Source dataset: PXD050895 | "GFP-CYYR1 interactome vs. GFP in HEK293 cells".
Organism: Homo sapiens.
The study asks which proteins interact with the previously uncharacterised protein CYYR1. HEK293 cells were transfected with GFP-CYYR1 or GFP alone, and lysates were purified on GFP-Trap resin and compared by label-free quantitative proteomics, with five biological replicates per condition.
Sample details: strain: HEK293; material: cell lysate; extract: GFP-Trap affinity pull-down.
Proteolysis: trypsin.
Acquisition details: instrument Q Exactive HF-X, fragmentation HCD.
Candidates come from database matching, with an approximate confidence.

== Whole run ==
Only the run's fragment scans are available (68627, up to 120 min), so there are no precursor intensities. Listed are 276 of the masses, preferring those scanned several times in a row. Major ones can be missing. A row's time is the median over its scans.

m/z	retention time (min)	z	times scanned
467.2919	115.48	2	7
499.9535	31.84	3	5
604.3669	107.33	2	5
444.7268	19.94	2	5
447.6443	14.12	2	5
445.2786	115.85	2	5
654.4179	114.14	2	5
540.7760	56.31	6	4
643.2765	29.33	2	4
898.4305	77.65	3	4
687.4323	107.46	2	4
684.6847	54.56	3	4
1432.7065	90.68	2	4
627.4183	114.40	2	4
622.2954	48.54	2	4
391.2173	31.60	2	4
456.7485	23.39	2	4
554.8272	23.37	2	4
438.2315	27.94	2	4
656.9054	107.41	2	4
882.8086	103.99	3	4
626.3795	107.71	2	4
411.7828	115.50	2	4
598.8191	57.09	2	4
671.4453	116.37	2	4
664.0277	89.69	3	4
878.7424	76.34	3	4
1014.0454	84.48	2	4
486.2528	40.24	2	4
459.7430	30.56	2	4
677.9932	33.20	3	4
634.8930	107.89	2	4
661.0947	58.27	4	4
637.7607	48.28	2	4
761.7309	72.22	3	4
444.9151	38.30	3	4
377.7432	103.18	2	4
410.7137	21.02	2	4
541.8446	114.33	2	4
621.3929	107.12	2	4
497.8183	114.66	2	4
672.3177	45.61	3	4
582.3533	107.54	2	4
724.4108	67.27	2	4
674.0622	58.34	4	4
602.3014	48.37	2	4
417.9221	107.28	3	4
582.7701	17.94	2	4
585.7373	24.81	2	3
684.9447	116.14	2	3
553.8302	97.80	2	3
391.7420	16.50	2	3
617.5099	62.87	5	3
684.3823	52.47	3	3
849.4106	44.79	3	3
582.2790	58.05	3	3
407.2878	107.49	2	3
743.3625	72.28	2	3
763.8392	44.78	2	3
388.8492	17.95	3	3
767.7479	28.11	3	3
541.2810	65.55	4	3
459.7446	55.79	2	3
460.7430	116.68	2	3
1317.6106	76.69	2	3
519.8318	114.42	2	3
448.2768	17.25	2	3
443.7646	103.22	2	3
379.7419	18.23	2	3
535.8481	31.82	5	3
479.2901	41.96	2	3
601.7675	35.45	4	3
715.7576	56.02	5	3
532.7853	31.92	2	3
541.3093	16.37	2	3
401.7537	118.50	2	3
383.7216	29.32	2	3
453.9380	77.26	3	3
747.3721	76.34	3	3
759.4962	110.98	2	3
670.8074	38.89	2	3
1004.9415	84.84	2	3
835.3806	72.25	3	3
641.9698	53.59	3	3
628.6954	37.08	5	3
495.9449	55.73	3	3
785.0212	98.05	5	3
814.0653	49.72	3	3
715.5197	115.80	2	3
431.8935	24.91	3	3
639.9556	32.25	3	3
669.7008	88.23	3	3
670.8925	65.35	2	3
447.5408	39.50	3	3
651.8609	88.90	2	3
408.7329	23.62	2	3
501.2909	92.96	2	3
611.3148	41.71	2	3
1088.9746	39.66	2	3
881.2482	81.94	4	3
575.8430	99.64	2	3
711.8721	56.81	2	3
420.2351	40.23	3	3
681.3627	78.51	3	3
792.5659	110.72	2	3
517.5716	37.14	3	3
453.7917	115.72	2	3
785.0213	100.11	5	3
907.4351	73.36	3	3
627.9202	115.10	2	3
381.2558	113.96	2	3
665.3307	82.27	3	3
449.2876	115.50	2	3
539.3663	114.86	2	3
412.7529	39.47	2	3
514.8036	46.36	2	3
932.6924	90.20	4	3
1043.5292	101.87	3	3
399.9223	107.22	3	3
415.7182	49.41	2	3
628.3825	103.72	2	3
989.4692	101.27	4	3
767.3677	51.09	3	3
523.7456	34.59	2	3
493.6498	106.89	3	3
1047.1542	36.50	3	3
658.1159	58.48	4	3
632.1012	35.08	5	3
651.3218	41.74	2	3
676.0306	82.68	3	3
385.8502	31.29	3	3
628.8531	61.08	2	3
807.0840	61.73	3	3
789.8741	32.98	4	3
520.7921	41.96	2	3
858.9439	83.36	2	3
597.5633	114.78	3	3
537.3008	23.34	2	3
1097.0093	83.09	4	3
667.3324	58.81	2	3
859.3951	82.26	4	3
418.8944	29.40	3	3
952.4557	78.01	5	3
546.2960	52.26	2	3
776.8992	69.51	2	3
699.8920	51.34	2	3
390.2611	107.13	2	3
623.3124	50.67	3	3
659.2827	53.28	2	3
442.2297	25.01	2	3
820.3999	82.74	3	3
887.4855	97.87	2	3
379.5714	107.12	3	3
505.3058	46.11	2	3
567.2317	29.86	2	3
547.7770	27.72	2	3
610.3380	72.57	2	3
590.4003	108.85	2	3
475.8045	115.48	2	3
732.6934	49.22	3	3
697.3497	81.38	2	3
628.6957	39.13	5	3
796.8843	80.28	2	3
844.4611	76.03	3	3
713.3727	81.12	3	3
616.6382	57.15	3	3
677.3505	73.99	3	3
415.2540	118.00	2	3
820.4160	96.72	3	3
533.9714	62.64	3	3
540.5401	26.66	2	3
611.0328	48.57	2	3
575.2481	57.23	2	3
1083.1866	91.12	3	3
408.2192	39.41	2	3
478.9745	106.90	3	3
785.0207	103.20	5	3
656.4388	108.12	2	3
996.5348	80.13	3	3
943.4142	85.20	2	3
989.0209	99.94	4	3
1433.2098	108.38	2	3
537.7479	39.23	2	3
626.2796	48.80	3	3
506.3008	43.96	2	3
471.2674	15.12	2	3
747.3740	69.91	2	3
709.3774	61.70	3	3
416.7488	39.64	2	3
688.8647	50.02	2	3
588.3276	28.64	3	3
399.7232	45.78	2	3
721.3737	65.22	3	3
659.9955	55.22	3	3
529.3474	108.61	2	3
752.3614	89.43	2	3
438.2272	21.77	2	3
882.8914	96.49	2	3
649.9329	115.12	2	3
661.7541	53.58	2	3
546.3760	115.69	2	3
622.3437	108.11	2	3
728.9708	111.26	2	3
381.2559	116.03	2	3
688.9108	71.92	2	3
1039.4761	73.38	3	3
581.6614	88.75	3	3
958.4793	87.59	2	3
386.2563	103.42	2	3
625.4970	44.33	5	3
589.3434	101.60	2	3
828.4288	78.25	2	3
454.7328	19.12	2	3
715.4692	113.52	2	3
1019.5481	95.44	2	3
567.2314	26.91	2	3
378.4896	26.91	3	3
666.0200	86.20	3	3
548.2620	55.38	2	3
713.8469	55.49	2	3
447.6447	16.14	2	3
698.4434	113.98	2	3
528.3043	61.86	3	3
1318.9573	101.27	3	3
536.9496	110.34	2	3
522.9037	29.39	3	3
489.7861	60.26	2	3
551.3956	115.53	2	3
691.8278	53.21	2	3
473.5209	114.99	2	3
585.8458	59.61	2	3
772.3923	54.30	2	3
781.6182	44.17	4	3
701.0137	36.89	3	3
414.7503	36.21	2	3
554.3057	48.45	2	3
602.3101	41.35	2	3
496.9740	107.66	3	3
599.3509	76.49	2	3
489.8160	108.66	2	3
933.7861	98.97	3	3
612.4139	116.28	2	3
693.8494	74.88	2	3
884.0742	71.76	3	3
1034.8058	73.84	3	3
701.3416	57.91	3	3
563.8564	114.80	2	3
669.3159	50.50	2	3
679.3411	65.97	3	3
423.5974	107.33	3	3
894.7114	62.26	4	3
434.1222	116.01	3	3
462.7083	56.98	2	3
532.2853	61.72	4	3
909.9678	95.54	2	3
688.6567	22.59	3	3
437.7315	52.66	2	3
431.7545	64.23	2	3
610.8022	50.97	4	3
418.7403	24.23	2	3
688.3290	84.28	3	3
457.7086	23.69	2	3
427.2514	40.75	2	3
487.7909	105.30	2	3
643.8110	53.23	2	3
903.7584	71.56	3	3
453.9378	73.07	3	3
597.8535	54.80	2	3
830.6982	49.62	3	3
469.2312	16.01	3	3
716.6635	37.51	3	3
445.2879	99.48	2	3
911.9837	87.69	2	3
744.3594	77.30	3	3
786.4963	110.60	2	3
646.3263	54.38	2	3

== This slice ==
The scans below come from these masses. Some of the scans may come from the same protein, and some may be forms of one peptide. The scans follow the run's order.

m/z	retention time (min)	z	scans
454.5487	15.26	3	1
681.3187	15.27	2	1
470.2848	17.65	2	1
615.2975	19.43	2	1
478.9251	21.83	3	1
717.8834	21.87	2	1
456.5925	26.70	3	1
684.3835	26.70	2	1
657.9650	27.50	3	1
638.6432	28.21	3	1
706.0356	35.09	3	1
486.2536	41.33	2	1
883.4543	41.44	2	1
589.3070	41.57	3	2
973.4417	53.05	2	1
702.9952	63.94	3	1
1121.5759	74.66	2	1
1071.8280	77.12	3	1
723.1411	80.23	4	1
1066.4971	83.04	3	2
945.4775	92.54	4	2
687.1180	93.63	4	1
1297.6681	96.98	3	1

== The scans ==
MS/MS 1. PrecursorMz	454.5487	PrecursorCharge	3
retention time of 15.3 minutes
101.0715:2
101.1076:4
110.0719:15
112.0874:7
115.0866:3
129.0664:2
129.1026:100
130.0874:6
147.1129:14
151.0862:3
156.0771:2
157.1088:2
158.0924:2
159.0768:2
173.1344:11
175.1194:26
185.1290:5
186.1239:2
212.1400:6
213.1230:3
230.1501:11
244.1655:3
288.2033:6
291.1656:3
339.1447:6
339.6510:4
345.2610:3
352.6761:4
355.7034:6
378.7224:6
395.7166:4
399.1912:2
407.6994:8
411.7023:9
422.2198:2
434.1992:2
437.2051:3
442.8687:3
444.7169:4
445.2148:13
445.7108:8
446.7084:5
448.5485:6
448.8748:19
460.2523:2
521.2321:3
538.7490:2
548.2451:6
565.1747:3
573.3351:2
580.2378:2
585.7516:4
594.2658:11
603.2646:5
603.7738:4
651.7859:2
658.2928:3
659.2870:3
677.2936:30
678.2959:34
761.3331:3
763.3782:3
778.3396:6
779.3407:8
Identified fragments: 175.12 -> y1, 434.20 -> y4, 521.23 -> y5, 658.29 -> y6, 407.70 -> y7 2+, 538.75 -> y9 2+, 603.26 -> y10 2+, 548.25 -> b4, 352.68 -> b5 2+, 594.27 -> b10 2+, 157.11 -> y1-H2O, 158.09 -> y1-NH3, 399.19 -> y7-NH3 2+, 585.75 -> b10-NH3 2+, 448.55 -> parent-H2O 3+, 448.87 -> parent-NH3 3+, 110.07 -> immonium H, 112.09 -> immonium R-NH3
Call: REFDRHSGSDR - firm
Probably mixed in: KTPCGEGSK [z=2] - 147.11 -> y1, 230.15 -> b2, 291.17 -> y3, 580.24 -> y6, 677.29 -> y7, 778.34 -> y8

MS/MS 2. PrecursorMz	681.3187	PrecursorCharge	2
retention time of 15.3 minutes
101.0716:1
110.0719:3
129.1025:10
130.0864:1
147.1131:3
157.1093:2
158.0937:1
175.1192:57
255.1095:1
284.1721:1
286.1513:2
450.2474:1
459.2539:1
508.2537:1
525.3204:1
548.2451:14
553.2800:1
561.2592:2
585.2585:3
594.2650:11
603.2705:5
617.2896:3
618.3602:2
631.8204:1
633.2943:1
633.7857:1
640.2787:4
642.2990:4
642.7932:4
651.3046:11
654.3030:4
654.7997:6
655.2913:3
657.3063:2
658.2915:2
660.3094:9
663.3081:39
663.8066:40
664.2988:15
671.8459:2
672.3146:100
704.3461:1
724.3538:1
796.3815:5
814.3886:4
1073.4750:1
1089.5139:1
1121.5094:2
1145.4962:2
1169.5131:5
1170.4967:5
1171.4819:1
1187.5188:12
Same neutral mass as scan 1, in a different charge state and at about the same time. Recurring here: that scan's b4, b10 2+, y1, y6 and y10 2+.
Identified fragments: 175.12 -> y1, 658.29 -> y6, 814.39 -> y7, 603.27 -> y10 2+, 286.15 -> b2, 548.25 -> b4, 704.35 -> b5, 1187.52 -> b10, 594.27 -> b10 2+, 157.11 -> y1-H2O, 158.09 -> y1-NH3, 640.28 -> y6-H2O, 796.38 -> y7-H2O, 1169.51 -> b10-H2O, 1170.50 -> b10-NH3, 585.26 -> b10-H2O 2+, 672.31 -> parent-H2O 2+, 110.07 -> immonium H
Call: REFDRHSGSDR - firm

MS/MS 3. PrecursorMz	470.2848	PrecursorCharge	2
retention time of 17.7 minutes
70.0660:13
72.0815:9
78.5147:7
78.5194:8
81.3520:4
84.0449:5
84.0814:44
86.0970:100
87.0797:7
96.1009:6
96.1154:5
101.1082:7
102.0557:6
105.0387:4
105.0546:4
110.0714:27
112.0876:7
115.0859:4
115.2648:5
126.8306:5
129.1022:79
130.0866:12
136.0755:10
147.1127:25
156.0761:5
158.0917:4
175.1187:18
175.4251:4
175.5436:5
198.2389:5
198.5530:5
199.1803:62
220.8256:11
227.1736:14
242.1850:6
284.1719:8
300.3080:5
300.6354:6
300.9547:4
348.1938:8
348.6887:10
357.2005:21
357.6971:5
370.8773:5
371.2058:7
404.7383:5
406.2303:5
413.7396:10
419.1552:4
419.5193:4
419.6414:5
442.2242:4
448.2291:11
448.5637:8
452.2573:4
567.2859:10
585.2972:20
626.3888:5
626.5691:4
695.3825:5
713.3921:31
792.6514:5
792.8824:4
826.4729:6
Identified fragments: 147.11 -> y1, 284.17 -> y2, 371.21 -> y3, 585.30 -> y5, 713.39 -> y6, 357.20 -> y6 2+, 826.47 -> y7, 413.74 -> y7 2+, 227.17 -> b2, 129.10 -> y1-H2O, 130.09 -> y1-NH3, 452.26 -> y4-H2O, 567.29 -> y5-H2O, 695.38 -> y6-H2O, 348.19 -> y6-H2O 2+, 348.69 -> y6-NH3 2+, 404.74 -> y7-H2O 2+, 199.18 -> a2, 242.19 -> int LK, 72.08 -> immonium V, 84.08 -> immonium K-NH3, 86.10 -> immonium L/I, 101.11 -> immonium K, 110.07 -> immonium H
Call: LLKDVSHK - firm

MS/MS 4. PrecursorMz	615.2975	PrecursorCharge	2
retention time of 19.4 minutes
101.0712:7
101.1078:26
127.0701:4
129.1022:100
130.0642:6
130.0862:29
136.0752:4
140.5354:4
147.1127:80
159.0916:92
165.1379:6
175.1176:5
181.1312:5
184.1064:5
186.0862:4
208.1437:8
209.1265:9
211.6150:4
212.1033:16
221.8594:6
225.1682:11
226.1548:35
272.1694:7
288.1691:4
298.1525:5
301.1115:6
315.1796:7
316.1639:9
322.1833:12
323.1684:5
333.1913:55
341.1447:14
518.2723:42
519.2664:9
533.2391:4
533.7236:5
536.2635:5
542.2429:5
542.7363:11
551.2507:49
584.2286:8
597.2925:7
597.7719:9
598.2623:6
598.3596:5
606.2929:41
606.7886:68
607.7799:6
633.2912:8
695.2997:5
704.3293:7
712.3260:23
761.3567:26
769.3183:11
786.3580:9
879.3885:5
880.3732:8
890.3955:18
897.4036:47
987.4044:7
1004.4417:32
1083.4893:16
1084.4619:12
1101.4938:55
Identified fragments: 147.11 -> y1, 333.19 -> y2, 518.27 -> y4, 704.33 -> y6, 761.36 -> y7, 890.40 -> y8, 1004.44 -> y9, 1101.49 -> y10, 551.25 -> y10 2+, 226.15 -> b2, 597.29 -> b6, 712.33 -> b7, 897.40 -> b9, 1083.49 -> b10, 542.24 -> b10 2+, 129.10 -> y1-H2O, 130.09 -> y1-NH3, 315.18 -> y2-H2O, 316.16 -> y2-NH3, 1084.46 -> y10-NH3, 542.74 -> y10-NH3 2+, 208.14 -> b2-H2O, 209.13 -> b2-NH3, 322.18 -> b3-H2O, 323.17 -> b3-NH3, 695.30 -> b7-NH3, 879.39 -> b9-H2O, 880.37 -> b9-NH3, 533.24 -> b10-H2O 2+, 101.11 -> a1, 606.29 -> parent-H2O 2+, 606.79 -> parent-NH3 2+, 184.11 -> int PN-CO, 186.09 -> int GQ, 212.10 -> int PN, 301.11 -> int NEG, 341.14 -> int PNE, 584.23 -> int PNEGAD, 101.07 -> immonium Q, 159.09 -> immonium W
Call: KPNEGADGQWK - firm

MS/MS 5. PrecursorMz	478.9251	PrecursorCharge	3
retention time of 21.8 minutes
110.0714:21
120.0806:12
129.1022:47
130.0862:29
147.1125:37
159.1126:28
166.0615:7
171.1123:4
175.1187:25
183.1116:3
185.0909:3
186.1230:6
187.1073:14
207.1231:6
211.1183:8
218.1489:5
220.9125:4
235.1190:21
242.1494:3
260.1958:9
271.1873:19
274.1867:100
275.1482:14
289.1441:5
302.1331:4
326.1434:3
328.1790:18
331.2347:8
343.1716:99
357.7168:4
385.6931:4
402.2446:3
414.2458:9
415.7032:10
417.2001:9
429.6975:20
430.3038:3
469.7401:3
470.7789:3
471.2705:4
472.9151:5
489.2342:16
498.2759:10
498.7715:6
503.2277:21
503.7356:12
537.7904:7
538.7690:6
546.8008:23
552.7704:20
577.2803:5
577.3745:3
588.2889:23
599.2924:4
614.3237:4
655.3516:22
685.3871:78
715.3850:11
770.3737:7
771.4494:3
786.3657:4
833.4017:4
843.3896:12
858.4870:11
Identified fragments: 147.11 -> y1, 260.20 -> y2, 331.23 -> y3, 430.30 -> y4, 577.37 -> y5, 357.72 -> y6 2+, 771.45 -> y7, 858.49 -> y8, 498.28 -> y9 2+, 546.80 -> y10 2+, 343.17 -> b3, 577.28 -> b5, 289.14 -> b5 2+, 429.70 -> b8 2+, 503.23 -> b9 2+, 552.77 -> b10 2+, 588.29 -> b11 2+, 129.10 -> y1-H2O, 130.09 -> y1-NH3, 537.79 -> y10-H2O 2+, 211.12 -> b2-NH3, 326.14 -> b3-NH3, 472.92 -> parent-H2O 3+, 171.11 -> int VA, 207.12 -> int PH-CO, 235.12 -> int PH, 110.07 -> immonium H, 120.08 -> immonium F
Call: ARDPHSGHFVALK - firm

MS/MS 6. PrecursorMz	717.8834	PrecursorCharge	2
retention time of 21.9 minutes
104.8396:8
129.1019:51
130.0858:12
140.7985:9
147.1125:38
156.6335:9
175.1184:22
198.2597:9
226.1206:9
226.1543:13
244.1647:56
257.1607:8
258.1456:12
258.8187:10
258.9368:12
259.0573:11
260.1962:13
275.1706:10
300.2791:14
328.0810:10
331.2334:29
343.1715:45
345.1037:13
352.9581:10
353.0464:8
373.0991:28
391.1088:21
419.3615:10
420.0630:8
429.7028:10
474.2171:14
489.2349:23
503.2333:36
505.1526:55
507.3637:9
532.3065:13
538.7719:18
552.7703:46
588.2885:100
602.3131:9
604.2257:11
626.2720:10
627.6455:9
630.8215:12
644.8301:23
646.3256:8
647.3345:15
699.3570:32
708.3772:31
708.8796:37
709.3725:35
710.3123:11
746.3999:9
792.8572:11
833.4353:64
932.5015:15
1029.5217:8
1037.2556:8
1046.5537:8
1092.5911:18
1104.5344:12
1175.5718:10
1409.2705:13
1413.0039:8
The same neutral mass as scan 5, at another charge and at about the same time. Recurring here: that scan's b3, b8 2+, b9 2+, b10 2+, b11 2+, y1, y2 and y3.
Identified fragments: 147.11 -> y1, 260.20 -> y2, 331.23 -> y3, 1092.59 -> y10, 343.17 -> b3, 429.70 -> b8 2+, 503.23 -> b9 2+, 1104.53 -> b10, 552.77 -> b10 2+, 1175.57 -> b11, 588.29 -> b11 2+, 644.83 -> b12 2+, 129.10 -> y1-H2O, 130.09 -> y1-NH3, 708.88 -> parent-H2O 2+, 709.37 -> parent-NH3 2+
Call: ARDPHSGHFVALK - firm

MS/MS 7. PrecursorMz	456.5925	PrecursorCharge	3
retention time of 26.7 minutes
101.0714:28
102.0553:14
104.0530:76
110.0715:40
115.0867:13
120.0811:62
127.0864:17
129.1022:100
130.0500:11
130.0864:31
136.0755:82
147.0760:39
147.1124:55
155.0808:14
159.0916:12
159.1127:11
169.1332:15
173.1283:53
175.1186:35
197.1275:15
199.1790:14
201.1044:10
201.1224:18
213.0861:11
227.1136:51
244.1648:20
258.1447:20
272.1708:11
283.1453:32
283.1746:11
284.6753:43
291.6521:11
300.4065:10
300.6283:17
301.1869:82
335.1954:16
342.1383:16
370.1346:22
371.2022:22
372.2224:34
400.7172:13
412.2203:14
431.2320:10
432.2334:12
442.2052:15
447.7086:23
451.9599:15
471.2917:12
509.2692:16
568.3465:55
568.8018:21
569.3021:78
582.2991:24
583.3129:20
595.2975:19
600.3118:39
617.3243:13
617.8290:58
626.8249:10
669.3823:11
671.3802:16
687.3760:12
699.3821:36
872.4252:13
Identified fragments: 147.11 -> y1, 301.19 -> y3, 372.22 -> y4, 471.29 -> y5, 568.35 -> y6, 284.68 -> y6 2+, 669.38 -> y7, 335.20 -> y7 2+, 600.31 -> b6, 699.38 -> b7, 400.72 -> b8 2+, 129.10 -> y1-H2O, 130.09 -> y1-NH3, 283.17 -> y3-H2O, 227.11 -> b2-NH3, 582.30 -> b6-H2O, 291.65 -> b6-H2O 2+, 671.38 -> a7
Call: SRAPTSVTPVAPGK - firm

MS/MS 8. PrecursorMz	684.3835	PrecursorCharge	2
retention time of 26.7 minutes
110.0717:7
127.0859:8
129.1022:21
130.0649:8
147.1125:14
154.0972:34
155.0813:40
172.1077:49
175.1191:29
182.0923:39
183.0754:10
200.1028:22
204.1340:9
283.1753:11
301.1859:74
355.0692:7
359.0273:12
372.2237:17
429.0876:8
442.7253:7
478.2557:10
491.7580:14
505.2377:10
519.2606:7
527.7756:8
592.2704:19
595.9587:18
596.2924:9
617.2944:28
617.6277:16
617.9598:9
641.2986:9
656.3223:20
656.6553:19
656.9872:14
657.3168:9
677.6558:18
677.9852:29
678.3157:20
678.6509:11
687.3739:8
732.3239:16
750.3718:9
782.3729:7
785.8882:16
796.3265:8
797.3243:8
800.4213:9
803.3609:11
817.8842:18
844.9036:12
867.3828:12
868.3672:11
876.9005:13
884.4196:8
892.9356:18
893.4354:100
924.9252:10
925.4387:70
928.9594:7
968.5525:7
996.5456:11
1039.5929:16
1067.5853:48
Same neutral mass as scan 7, in a different charge state and at about the same time. The peaks in common include scan 7's y1, y3 and y4.
Identified fragments: 147.11 -> y1, 204.13 -> y2, 301.19 -> y3, 372.22 -> y4, 800.42 -> b8, 996.55 -> b10, 1067.59 -> b11, 129.10 -> y1-H2O, 283.18 -> y3-H2O, 968.55 -> a10, 1039.59 -> a11
Call: SRAPTSVTPVAPGK - good

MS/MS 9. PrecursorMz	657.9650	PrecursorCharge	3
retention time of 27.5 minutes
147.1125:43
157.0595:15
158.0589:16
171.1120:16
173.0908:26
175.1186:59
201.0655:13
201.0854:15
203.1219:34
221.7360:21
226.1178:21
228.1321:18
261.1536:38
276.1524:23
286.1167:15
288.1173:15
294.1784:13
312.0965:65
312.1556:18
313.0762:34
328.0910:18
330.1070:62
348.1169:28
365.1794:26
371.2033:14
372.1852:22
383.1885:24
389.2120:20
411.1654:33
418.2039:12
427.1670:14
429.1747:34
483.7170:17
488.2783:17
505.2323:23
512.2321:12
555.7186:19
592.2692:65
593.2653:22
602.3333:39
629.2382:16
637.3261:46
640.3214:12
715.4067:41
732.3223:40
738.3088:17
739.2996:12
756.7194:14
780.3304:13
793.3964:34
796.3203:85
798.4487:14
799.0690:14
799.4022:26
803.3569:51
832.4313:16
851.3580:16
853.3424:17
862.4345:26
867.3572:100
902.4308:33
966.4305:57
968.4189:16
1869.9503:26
Identified fragments: 147.11 -> y1, 261.15 -> y2, 389.21 -> y3, 488.28 -> y4, 602.33 -> y5, 715.41 -> y6, 862.43 -> y7, 738.31 -> b6, 853.34 -> b7, 427.17 -> b7 2+, 555.72 -> b9 2+, 629.24 -> b10 2+, 371.20 -> y3-H2O, 372.19 -> y3-NH3, 201.07 -> b2-H2O
Call: MSM[+31.9898]KEVDEQM[+15.9949]LNVQNK - fair; M[+31.9898]SMKEVDEQM[+15.9949]LNVQNK - speculative
The doubt is over which residue is modified.

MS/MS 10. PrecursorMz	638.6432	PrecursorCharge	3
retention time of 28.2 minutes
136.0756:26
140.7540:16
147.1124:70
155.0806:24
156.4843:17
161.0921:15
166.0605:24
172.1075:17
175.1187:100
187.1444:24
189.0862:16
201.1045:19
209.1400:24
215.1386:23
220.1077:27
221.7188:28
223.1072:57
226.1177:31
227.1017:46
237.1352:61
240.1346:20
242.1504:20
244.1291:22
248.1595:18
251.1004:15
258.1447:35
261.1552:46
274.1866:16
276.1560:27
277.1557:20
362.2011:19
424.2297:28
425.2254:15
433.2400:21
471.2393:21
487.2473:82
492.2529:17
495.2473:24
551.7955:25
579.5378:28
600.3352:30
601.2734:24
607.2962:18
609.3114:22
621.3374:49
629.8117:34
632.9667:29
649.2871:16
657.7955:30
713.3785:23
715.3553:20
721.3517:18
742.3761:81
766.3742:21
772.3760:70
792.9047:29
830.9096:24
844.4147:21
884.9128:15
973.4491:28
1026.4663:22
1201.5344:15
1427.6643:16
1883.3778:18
Identified fragments: 147.11 -> y1, 261.16 -> y2, 487.25 -> y4, 244.13 -> y4 2+, 600.34 -> y5, 715.36 -> y6, 844.41 -> y7, 973.45 -> y8, 1201.53 -> y10, 601.27 -> y10 2+, 258.14 -> b2, 713.38 -> b6, 471.24 -> b8 2+, 657.80 -> b11 2+, 1427.66 -> b12, 884.91 -> y15-NH3 2+, 240.13 -> b2-H2O, 649.29 -> b11-NH3 2+, 632.97 -> parent-NH3 3+
Call: KETKPEPMEEDLPENK - firm

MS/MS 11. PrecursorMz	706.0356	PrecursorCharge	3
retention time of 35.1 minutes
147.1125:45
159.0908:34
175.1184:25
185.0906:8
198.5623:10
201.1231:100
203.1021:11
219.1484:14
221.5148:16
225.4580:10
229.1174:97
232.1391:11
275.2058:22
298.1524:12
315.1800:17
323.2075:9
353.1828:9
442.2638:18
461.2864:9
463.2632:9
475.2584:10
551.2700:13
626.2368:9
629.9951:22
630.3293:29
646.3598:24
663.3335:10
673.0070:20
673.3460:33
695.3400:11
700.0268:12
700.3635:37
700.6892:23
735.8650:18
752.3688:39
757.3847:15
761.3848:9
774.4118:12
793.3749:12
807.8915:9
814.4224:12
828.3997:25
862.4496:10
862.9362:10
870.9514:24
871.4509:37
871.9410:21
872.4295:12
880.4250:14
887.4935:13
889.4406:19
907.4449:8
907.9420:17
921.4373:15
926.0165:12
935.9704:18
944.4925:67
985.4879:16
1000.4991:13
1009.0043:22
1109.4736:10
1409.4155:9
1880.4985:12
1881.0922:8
Identified fragments: 147.11 -> y1, 275.21 -> y2, 461.29 -> y3, 646.36 -> y5, 761.38 -> y6, 889.44 -> y8, 757.38 -> y13 2+, 870.95 -> y15 2+, 944.49 -> y16 2+, 630.00 -> y16 3+, 1009.00 -> y17 2+, 673.01 -> y17 3+, 229.12 -> b2, 887.49 -> b7, 735.87 -> b13 2+, 828.40 -> b15 2+, 921.44 -> b16 2+, 985.49 -> b17 2+, 814.42 -> y7-H2O, 871.45 -> y8-H2O, 872.43 -> y8-NH3, 862.45 -> y15-NH3 2+, 935.97 -> y16-NH3 2+, 1000.50 -> y17-NH3 2+, 201.12 -> a2, 700.03 -> parent-H2O 3+, 700.36 -> parent-NH3 3+, 315.18 -> int WK, 159.09 -> immonium W, 630.33 -> y16 3+ 13C, 673.35 -> y17 3+ 13C
Call: VEFNIRKPNEGADGQWKK - firm

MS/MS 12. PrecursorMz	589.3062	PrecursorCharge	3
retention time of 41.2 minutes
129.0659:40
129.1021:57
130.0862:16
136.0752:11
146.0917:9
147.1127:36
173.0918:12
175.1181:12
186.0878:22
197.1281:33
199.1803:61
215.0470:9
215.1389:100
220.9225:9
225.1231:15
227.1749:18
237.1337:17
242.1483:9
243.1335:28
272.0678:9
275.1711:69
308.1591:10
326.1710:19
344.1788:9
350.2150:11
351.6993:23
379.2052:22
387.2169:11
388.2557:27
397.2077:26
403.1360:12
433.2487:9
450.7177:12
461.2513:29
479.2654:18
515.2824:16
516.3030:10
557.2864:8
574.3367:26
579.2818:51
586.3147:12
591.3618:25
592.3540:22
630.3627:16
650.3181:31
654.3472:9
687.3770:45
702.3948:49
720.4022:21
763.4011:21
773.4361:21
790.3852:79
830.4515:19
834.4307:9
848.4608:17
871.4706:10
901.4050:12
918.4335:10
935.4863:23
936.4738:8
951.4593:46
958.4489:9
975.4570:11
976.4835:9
Identified fragments: 147.11 -> y1, 275.17 -> y3, 388.26 -> y4, 687.38 -> y7, 790.39 -> y8, 975.46 -> y10, 243.13 -> b2, 479.27 -> b4, 720.40 -> b6, 848.46 -> b8, 129.10 -> y1-H2O, 130.09 -> y1-NH3, 225.12 -> b2-H2O, 461.25 -> b4-H2O, 574.34 -> b5-H2O, 702.39 -> b6-H2O, 351.70 -> b6-H2O 2+, 773.44 -> b7-H2O, 387.22 -> b7-H2O 2+, 830.45 -> b8-H2O, 215.14 -> a2, 129.07 -> int AG, 186.09 -> int GQ, 237.13 -> int VH, 242.15 -> int IQ, 350.22 -> int IVH, 379.21 -> int HIQ, 403.14 -> int QCGN
Call: EIVHIQAGQCGNQIGAK - tentative; EIVHLQAGQCGNQIGAK - tentative
The I/L forms fit the peaks equally well.
Probably mixed in: EITALAPSTM[+15.9949]K [z=2] - 344.18 -> b3, 579.28 -> y5, 650.32 -> y6, 763.40 -> y7, 935.49 -> y9

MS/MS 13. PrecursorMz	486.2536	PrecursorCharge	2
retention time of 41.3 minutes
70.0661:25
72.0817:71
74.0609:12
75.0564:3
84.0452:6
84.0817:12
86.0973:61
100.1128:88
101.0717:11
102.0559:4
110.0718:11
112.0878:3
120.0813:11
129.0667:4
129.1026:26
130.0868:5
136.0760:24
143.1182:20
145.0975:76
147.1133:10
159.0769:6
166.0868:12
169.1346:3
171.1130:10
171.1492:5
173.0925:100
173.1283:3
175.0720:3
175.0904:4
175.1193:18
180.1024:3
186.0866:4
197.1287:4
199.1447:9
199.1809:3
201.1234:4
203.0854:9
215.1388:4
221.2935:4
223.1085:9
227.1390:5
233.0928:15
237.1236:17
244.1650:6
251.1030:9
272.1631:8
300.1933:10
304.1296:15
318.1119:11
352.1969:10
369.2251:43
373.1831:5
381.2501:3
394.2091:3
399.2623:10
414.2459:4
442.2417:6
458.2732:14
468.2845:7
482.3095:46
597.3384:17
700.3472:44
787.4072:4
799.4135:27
Identified fragments: 175.12 -> y1, 369.23 -> y3, 482.31 -> y4, 597.34 -> y5, 799.41 -> y7, 173.09 -> b2, 272.16 -> b3, 352.20 -> y3-NH3, 74.06 -> a1, 145.10 -> a2, 244.17 -> a3, 143.12 -> int AV-CO, 171.11 -> int AV, 175.09 -> int VC-CO, 203.09 -> int VC, 318.11 -> int VCD, 70.07 -> immonium P, 72.08 -> immonium V, 86.10 -> immonium L/I, 112.09 -> immonium R-NH3
Call: TAVCDIPPR - firm

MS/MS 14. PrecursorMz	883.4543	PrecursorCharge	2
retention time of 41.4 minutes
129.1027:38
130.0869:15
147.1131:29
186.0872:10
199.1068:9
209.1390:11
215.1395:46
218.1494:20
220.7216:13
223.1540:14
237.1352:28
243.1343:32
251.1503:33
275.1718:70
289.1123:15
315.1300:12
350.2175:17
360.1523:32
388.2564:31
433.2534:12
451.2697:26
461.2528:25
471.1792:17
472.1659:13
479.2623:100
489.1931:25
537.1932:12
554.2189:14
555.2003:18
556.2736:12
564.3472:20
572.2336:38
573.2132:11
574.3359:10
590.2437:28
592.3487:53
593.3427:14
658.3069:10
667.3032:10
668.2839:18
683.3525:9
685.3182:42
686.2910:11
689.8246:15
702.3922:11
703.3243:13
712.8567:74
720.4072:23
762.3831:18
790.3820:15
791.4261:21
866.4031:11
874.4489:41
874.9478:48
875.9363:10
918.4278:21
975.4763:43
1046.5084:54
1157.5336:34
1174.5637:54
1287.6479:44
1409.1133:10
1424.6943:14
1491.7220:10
Identified fragments: 147.11 -> y1, 218.15 -> y2, 275.17 -> y3, 388.26 -> y4, 790.38 -> y8, 975.48 -> y10, 1046.51 -> y11, 1174.56 -> y12, 1287.65 -> y13, 1424.69 -> y14, 712.86 -> y14 2+, 762.38 -> y15 2+, 243.13 -> b2, 479.26 -> b4, 592.35 -> b5, 720.41 -> b6, 791.43 -> b7, 689.82 -> b13 2+, 1491.72 -> b14, 129.10 -> y1-H2O, 130.09 -> y1-NH3, 1157.53 -> y12-NH3, 461.25 -> b4-H2O, 574.34 -> b5-H2O, 702.39 -> b6-H2O, 215.14 -> a2, 451.27 -> a4, 564.35 -> a5, 874.45 -> parent-H2O 2+, 874.95 -> parent-NH3 2+, 186.09 -> int GQ, 209.14 -> int VH-CO, 223.15 -> int HI-CO, 237.14 -> int VH, 251.15 -> int HI, 350.22 -> int IVH
Call: EIVHIQAGQCGNQIGAK - tentative; EIVHLQAGQCGNQIGAK - tentative
The I/L forms fit the peaks equally well.

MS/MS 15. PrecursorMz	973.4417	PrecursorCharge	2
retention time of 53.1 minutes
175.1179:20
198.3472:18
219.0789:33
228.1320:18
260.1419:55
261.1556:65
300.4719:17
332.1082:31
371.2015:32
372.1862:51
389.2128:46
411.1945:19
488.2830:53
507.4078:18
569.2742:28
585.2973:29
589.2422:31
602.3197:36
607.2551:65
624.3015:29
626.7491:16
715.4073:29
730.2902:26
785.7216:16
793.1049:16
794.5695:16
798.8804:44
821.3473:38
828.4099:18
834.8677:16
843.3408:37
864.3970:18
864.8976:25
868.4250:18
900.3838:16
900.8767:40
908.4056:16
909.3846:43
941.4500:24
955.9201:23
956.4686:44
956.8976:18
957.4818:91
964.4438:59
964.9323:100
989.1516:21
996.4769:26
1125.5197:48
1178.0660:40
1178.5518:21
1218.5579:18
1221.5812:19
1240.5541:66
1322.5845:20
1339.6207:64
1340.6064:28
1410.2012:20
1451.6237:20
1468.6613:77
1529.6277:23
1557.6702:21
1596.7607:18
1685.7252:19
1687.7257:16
Identified fragments: no assignments
Call: not identified

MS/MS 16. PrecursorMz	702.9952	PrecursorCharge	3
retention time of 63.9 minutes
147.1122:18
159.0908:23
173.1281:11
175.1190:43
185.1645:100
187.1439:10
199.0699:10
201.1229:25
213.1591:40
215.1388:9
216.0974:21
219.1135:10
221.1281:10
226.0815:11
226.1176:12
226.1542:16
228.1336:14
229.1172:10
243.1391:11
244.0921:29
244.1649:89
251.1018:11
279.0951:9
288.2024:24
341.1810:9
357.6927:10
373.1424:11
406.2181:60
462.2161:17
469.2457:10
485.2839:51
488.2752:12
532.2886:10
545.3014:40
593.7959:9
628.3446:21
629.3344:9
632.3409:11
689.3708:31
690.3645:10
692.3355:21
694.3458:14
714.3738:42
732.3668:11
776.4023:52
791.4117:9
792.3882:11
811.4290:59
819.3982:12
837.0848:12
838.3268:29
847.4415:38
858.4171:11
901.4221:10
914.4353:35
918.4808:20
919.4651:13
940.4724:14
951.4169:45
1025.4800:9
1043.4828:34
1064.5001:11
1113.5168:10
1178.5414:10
Identified fragments: 175.12 -> y1, 488.28 -> y4, 714.37 -> y6, 357.69 -> y6 2+, 811.43 -> y7, 406.22 -> y7 2+, 914.44 -> y8, 1043.48 -> y9, 838.33 -> b7, 951.42 -> b8, 1064.50 -> b9, 1025.48 -> y9-H2O, 462.22 -> b4-H2O
Call: NDIHEDNLLECPPEELAR - good

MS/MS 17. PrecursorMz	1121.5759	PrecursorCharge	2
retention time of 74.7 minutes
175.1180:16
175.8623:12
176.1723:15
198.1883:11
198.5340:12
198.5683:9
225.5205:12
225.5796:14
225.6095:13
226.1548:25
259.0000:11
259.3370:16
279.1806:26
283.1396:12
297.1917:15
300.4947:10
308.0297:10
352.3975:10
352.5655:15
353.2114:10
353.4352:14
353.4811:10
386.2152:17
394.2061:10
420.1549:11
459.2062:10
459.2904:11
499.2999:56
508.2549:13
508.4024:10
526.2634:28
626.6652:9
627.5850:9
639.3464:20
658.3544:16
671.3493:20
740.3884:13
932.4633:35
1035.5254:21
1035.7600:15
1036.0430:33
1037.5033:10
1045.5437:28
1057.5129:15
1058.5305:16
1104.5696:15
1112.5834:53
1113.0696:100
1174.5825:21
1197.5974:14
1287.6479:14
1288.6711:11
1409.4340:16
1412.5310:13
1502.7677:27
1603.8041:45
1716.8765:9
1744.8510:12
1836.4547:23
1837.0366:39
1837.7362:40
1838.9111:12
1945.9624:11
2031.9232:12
Identified fragments: 386.22 -> y4, 499.30 -> y5, 671.35 -> y7, 932.46 -> y9, 1045.54 -> y10, 1174.58 -> y11, 1287.65 -> y12, 1502.77 -> y14, 1603.80 -> y15, 1716.88 -> y16, 1945.96 -> y18, 1057.51 -> y20 2+, 226.15 -> b2, 297.19 -> b3, 526.26 -> b5, 639.35 -> b6, 740.39 -> b7, 1197.60 -> b11, 1035.53 -> b19 2+, 279.18 -> b3-H2O, 394.21 -> b4-NH3, 508.25 -> b5-H2O, 1838.91 -> b17-H2O, 1112.58 -> parent-H2O 2+, 1113.07 -> parent-NH3 2+, 283.14 -> int PAN
Call: KPANDITSQLEINFGDLGRPG - firm

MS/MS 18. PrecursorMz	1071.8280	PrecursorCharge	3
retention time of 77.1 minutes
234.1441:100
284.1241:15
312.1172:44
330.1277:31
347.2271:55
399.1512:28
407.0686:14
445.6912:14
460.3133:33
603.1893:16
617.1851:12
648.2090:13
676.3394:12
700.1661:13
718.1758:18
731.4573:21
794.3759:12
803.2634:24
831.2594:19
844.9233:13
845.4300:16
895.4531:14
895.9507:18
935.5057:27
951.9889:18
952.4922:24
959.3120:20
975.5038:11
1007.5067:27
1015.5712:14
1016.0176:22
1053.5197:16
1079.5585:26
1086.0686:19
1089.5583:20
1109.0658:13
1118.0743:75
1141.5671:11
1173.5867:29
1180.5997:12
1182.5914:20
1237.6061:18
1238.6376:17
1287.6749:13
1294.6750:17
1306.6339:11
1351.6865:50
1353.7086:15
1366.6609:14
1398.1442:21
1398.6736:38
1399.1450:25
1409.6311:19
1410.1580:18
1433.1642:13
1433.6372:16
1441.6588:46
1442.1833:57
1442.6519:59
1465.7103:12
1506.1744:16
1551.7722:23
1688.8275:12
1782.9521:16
Identified fragments: 234.14 -> y2, 347.23 -> y3, 460.31 -> y4, 731.46 -> y7, 935.51 -> y9, 1079.56 -> y11, 1180.60 -> y12, 1294.68 -> y14, 1351.69 -> y15, 676.34 -> y15 2+, 1551.77 -> y17, 1688.83 -> y18, 844.92 -> y18 2+, 895.45 -> y19 2+, 951.99 -> y20 2+, 1016.02 -> y21 2+, 1089.56 -> y22 2+, 1118.07 -> y23 2+, 1238.64 -> y25 2+, 1399.15 -> y28 2+, 1442.65 -> y29 2+, 330.13 -> b3, 1015.57 -> y11-CH4SO, 1287.67 -> y15-CH4SO, 1007.51 -> y21-NH3 2+, 1086.07 -> y23-CH4SO 2+, 1109.07 -> y23-H2O 2+, 1173.59 -> y24-NH3 2+, 312.12 -> b3-H2O, 399.15 -> b4-H2O, 617.19 -> b6-H2O, 845.43 -> y18 2+ 13C, 895.95 -> y19 2+ 13C, 952.49 -> y20 2+ 13C
Call: EAESCDCLQGFQLTHSLGGGTGSGM[+15.9949]GTLLISK - tentative; EAESCDCLQGFQLTHSLGGGTGSGM[+15.9949]GTLLLSK - tentative
The I/L forms fit the peaks equally well.

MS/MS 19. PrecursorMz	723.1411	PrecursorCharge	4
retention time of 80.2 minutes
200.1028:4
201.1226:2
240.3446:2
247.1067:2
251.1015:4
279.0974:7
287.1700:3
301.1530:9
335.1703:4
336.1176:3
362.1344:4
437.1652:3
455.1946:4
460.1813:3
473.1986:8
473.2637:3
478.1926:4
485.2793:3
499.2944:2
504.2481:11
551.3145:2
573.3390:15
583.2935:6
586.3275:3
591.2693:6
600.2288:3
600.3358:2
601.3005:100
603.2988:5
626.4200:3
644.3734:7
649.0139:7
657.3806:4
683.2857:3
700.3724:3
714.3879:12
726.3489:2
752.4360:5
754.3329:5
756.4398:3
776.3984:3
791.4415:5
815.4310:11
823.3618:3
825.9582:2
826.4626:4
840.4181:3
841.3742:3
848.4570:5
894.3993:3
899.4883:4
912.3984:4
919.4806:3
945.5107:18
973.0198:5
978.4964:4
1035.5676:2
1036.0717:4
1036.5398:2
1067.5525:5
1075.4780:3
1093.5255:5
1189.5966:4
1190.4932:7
Identified fragments: 573.34 -> y5, 287.17 -> y5 2+, 644.37 -> y6, 791.44 -> y7, 848.46 -> y8, 945.51 -> y9, 473.26 -> y9 2+, 1067.55 -> y18 2+, 657.38 -> b6, 756.44 -> b7, 752.44 -> b13 2+, 825.96 -> b14 2+, 899.49 -> b15 2+, 973.02 -> b16 2+, 649.01 -> b16 3+, 700.37 -> b18 3+, 826.46 -> b14 2+ 13C
Call: KLAVNMVPFPRLHFFM[+15.9949]PGFAPLTSR - good
Probably mixed in: AAGYDLYSAYDYTIPPMEK [z=3] - 200.10 -> b3, 478.19 -> b5, 504.25 -> y4, 601.30 -> y5, 714.39 -> y6, 754.33 -> b7, 815.43 -> y7, 841.37 -> b8, 978.50 -> y8, 1093.53 -> y9, 1190.49 -> b11

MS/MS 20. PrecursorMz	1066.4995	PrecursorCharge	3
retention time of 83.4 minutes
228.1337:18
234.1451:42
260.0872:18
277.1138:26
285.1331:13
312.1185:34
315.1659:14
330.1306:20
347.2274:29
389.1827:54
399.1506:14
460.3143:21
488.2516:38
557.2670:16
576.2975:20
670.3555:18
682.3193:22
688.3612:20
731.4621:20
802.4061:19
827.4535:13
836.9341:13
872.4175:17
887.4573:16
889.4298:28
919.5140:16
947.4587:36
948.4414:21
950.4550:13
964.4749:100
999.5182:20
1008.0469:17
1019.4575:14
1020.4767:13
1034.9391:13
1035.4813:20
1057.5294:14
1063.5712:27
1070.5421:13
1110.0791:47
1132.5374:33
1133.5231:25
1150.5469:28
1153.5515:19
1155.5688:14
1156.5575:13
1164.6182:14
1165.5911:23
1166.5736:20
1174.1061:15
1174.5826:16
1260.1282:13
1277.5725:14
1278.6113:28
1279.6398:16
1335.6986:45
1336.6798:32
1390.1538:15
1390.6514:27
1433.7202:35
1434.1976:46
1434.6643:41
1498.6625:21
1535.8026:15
Identified fragments: 234.15 -> y2, 347.23 -> y3, 460.31 -> y4, 731.46 -> y7, 919.51 -> y9, 1063.57 -> y11, 1164.62 -> y12, 1335.70 -> y15, 1535.80 -> y17, 836.93 -> y18 2+, 887.46 -> y19 2+, 1008.05 -> y21 2+, 1110.08 -> y23 2+, 1174.11 -> y24 2+, 1434.66 -> y29 2+, 330.13 -> b3, 999.52 -> y21-NH3 2+, 1165.59 -> y24-NH3 2+, 312.12 -> b3-H2O, 399.15 -> b4-H2O, 228.13 -> int LGG, 315.17 -> int SLGG
Call: EAESCDCLQGFQLTHSLGGGTGSGMGTLLISK - tentative; EAESCDCLQGFQLTHSLGGGTGSGMGTLLLSK - tentative
The I/L forms fit the peaks equally well.

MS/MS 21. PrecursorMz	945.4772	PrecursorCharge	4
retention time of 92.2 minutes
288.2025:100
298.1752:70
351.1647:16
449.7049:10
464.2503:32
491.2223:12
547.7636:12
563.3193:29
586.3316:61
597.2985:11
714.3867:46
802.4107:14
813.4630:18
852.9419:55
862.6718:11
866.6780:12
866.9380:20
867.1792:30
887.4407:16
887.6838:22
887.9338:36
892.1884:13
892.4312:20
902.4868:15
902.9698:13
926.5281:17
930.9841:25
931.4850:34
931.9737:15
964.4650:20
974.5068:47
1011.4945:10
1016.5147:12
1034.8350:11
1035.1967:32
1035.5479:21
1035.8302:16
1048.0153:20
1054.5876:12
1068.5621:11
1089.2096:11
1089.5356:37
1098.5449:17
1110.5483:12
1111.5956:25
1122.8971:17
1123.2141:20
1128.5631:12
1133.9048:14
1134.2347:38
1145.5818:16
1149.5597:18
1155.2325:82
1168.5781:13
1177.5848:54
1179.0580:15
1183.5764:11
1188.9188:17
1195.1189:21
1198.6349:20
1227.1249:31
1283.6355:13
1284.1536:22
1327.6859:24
Identified fragments: 288.20 -> y2, 802.41 -> y14 2+, 852.94 -> y15 2+, 902.49 -> y16 2+, 930.98 -> y17 2+, 974.51 -> y18 2+, 1048.02 -> y19 2+, 1098.54 -> y20 2+, 1177.58 -> y22 2+, 1227.12 -> y23 2+, 1283.64 -> y24 2+, 1034.84 -> y29 3+, 1089.21 -> y30 3+, 1122.90 -> y31 3+, 1155.23 -> y32 3+, 866.68 -> y32 4+, 1188.92 -> y33 3+, 1089.54 -> y20-H2O 2+, 1145.58 -> y22-CH4SO 2+, 1168.58 -> y22-H2O 2+, 1195.12 -> y23-CH4SO 2+, 298.18 -> b3-H2O, 931.49 -> y17 2+ 13C
Call: LTTPTYGDLNHLVSATM[+15.9949]SGVTTCLRFPGQLNADLR - good

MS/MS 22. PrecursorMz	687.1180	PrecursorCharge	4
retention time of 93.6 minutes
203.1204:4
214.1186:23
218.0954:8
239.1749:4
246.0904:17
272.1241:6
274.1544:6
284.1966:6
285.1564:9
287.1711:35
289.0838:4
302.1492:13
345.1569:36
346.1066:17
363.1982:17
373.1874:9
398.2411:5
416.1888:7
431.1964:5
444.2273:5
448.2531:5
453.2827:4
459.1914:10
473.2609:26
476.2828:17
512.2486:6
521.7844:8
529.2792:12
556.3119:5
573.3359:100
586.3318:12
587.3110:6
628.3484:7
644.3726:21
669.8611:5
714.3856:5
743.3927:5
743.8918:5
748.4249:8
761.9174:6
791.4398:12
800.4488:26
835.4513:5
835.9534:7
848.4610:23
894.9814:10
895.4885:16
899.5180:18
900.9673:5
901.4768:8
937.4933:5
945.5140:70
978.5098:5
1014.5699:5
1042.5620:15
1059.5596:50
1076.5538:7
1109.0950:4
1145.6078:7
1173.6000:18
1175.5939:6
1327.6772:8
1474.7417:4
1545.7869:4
Relative to scan 19, this peptide measures about 144.09 Da lighter. The peaks in common include that scan's y5, y5 2+, y6, y7, y8, y9 and y9 2+. Moved by the same mass, divided by the ion's charge: that scan's b16 2+ to 900.97 (b15 2+ here).
Identified fragments: 363.20 -> y3, 476.28 -> y4, 573.34 -> y5, 287.17 -> y5 2+, 644.37 -> y6, 791.44 -> y7, 848.46 -> y8, 945.51 -> y9, 473.26 -> y9 2+, 1076.55 -> y10, 937.49 -> y16 2+, 1059.56 -> y18 2+, 1109.10 -> y19 2+, 284.20 -> b3, 398.24 -> b4, 529.28 -> b5, 628.35 -> b6, 761.92 -> b13 2+, 835.45 -> b14 2+, 900.97 -> b15 2+, 556.31 -> y5-NH3, 512.25 -> b5-NH3, 214.12 -> int VN, 218.10 -> int NM-CO, 246.09 -> int NM, 285.16 -> int AVN, 302.15 -> int PGF, 345.16 -> int VNM, 373.19 -> int PGFA, 444.23 -> int VNMV, 748.42 -> int PFPRLH, 835.95 -> b14 2+ 13C, 901.48 -> b15 2+ 13C
Call: LAVNMVPFPRLHFFMPGFAPLTSR - firm

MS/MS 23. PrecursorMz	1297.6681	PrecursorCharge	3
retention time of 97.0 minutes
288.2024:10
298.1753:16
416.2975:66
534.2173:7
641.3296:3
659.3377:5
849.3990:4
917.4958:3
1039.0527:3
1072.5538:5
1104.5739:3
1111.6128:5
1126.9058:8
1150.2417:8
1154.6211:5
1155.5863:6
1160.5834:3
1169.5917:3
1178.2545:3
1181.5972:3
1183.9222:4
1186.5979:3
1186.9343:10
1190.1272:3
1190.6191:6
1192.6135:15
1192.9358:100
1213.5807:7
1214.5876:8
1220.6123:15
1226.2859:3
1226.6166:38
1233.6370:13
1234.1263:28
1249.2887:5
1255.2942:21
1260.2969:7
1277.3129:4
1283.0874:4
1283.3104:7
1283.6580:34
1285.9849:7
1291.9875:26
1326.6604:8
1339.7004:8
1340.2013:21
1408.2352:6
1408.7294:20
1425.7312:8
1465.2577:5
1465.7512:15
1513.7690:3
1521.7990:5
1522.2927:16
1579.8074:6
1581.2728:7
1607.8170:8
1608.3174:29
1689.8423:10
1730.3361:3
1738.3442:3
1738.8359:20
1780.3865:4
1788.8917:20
Against scan 21, the neutral mass is about 112.10 Da heavier. Shifted by that mass, divided by the ion's charge: that scan's y22 2+ to 1233.64 (y23 2+ here), y24 2+ to 1339.70 (y25 2+ here), y33 3+ to 1226.29 (y34 3+ here).
Identified fragments: 416.30 -> y3, 1111.61 -> y10, 1190.13 -> y22 2+, 1233.64 -> y23 2+, 1339.70 -> y25 2+, 1408.24 -> y26 2+, 1465.26 -> y27 2+, 1521.80 -> y28 2+, 1607.82 -> y30 2+, 1226.29 -> y34 3+, 849.40 -> b8, 1213.58 -> b11, 1326.66 -> b12, 1425.73 -> b13, 1738.34 -> b33 2+, 1181.60 -> y22-NH3 2+, 298.18 -> b3-H2O, 659.34 -> b6-H2O, 1408.73 -> b13-NH3, 1579.81 -> b30-NH3 2+, 1291.99 -> parent-NH3 3+, 534.22 -> int PTYGD, 1190.62 -> y22 2+ 13C, 1214.59 -> b11 13C, 1340.20 -> y25 2+ 13C, 1465.75 -> y27 2+ 13C, 1522.29 -> y28 2+ 13C
Call: LTTPTYGDLNHLVSATMSGVTTCLRFPGQLNADLRK - good

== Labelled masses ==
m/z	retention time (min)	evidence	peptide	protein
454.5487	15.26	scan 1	REFDRHSGSDR	SERBP1
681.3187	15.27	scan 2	REFDRHSGSDR	SERBP1
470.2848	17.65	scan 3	LLKDVSHK	METTL13
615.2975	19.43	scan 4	KPNEGADGQWK	SERBP1
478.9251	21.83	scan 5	ARDPHSGHFVALK	CDK4
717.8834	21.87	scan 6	ARDPHSGHFVALK	CDK4
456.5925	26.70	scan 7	SRAPTSVTPVAPGK	DCP1B
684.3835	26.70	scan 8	SRAPTSVTPVAPGK	DCP1B
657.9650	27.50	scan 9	MSM[+31.9898]KEVDEQM[+15.9949]LNVQNK (site uncertain)	TUBB (or a close relative)
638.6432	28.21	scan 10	KETKPEPMEEDLPENK	STIP1
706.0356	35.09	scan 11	VEFNIRKPNEGADGQWKK	SERBP1
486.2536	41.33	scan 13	TAVCDIPPR	TUBB (or a close relative)
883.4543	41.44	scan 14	EIVHIQAGQCGNQIGAK (I or L uncertain)	TUBB (or a close relative)
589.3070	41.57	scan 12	EIVHIQAGQCGNQIGAK (I or L uncertain)	TUBB (or a close relative)
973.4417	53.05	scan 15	not assigned	-
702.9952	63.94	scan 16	NDIHEDNLLECPPEELAR	HLTF
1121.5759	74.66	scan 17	KPANDITSQLEINFGDLGRPG	SERBP1
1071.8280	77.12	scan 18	EAESCDCLQGFQLTHSLGGGTGSGM[+15.9949]GTLLISK (I or L uncertain)	TUBB (or a close relative)
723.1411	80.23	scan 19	KLAVNMVPFPRLHFFM[+15.9949]PGFAPLTSR	TUBB (or a close relative)
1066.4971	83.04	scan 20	EAESCDCLQGFQLTHSLGGGTGSGMGTLLISK (I or L uncertain)	TUBB (or a close relative)
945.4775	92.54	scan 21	LTTPTYGDLNHLVSATM[+15.9949]SGVTTCLRFPGQLNADLR	TUBB (or a close relative)
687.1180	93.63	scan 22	LAVNMVPFPRLHFFMPGFAPLTSR	TUBB (or a close relative)
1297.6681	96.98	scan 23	LTTPTYGDLNHLVSATMSGVTTCLRFPGQLNADLRK	TUBB (or a close relative)

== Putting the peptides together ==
- Scans 1, 2, 4, 11 and 17: 4 peptides of SERPINE1 mRNA-binding protein 1 (SERBP1, Q8NC51). These scans cover residues 191-201, 304-321 and 346-366 of its 408 residues.
- Scans 9, 12, 13, 14, 18, 19, 20, 21, 22 and 23: 8 peptides of Tubulin beta chain (TUBB, P07437). These scans cover residues 3-19, 123-154, 217-276, 321-336 and 351-359 of its 444 residues. Each could also come from a close relative.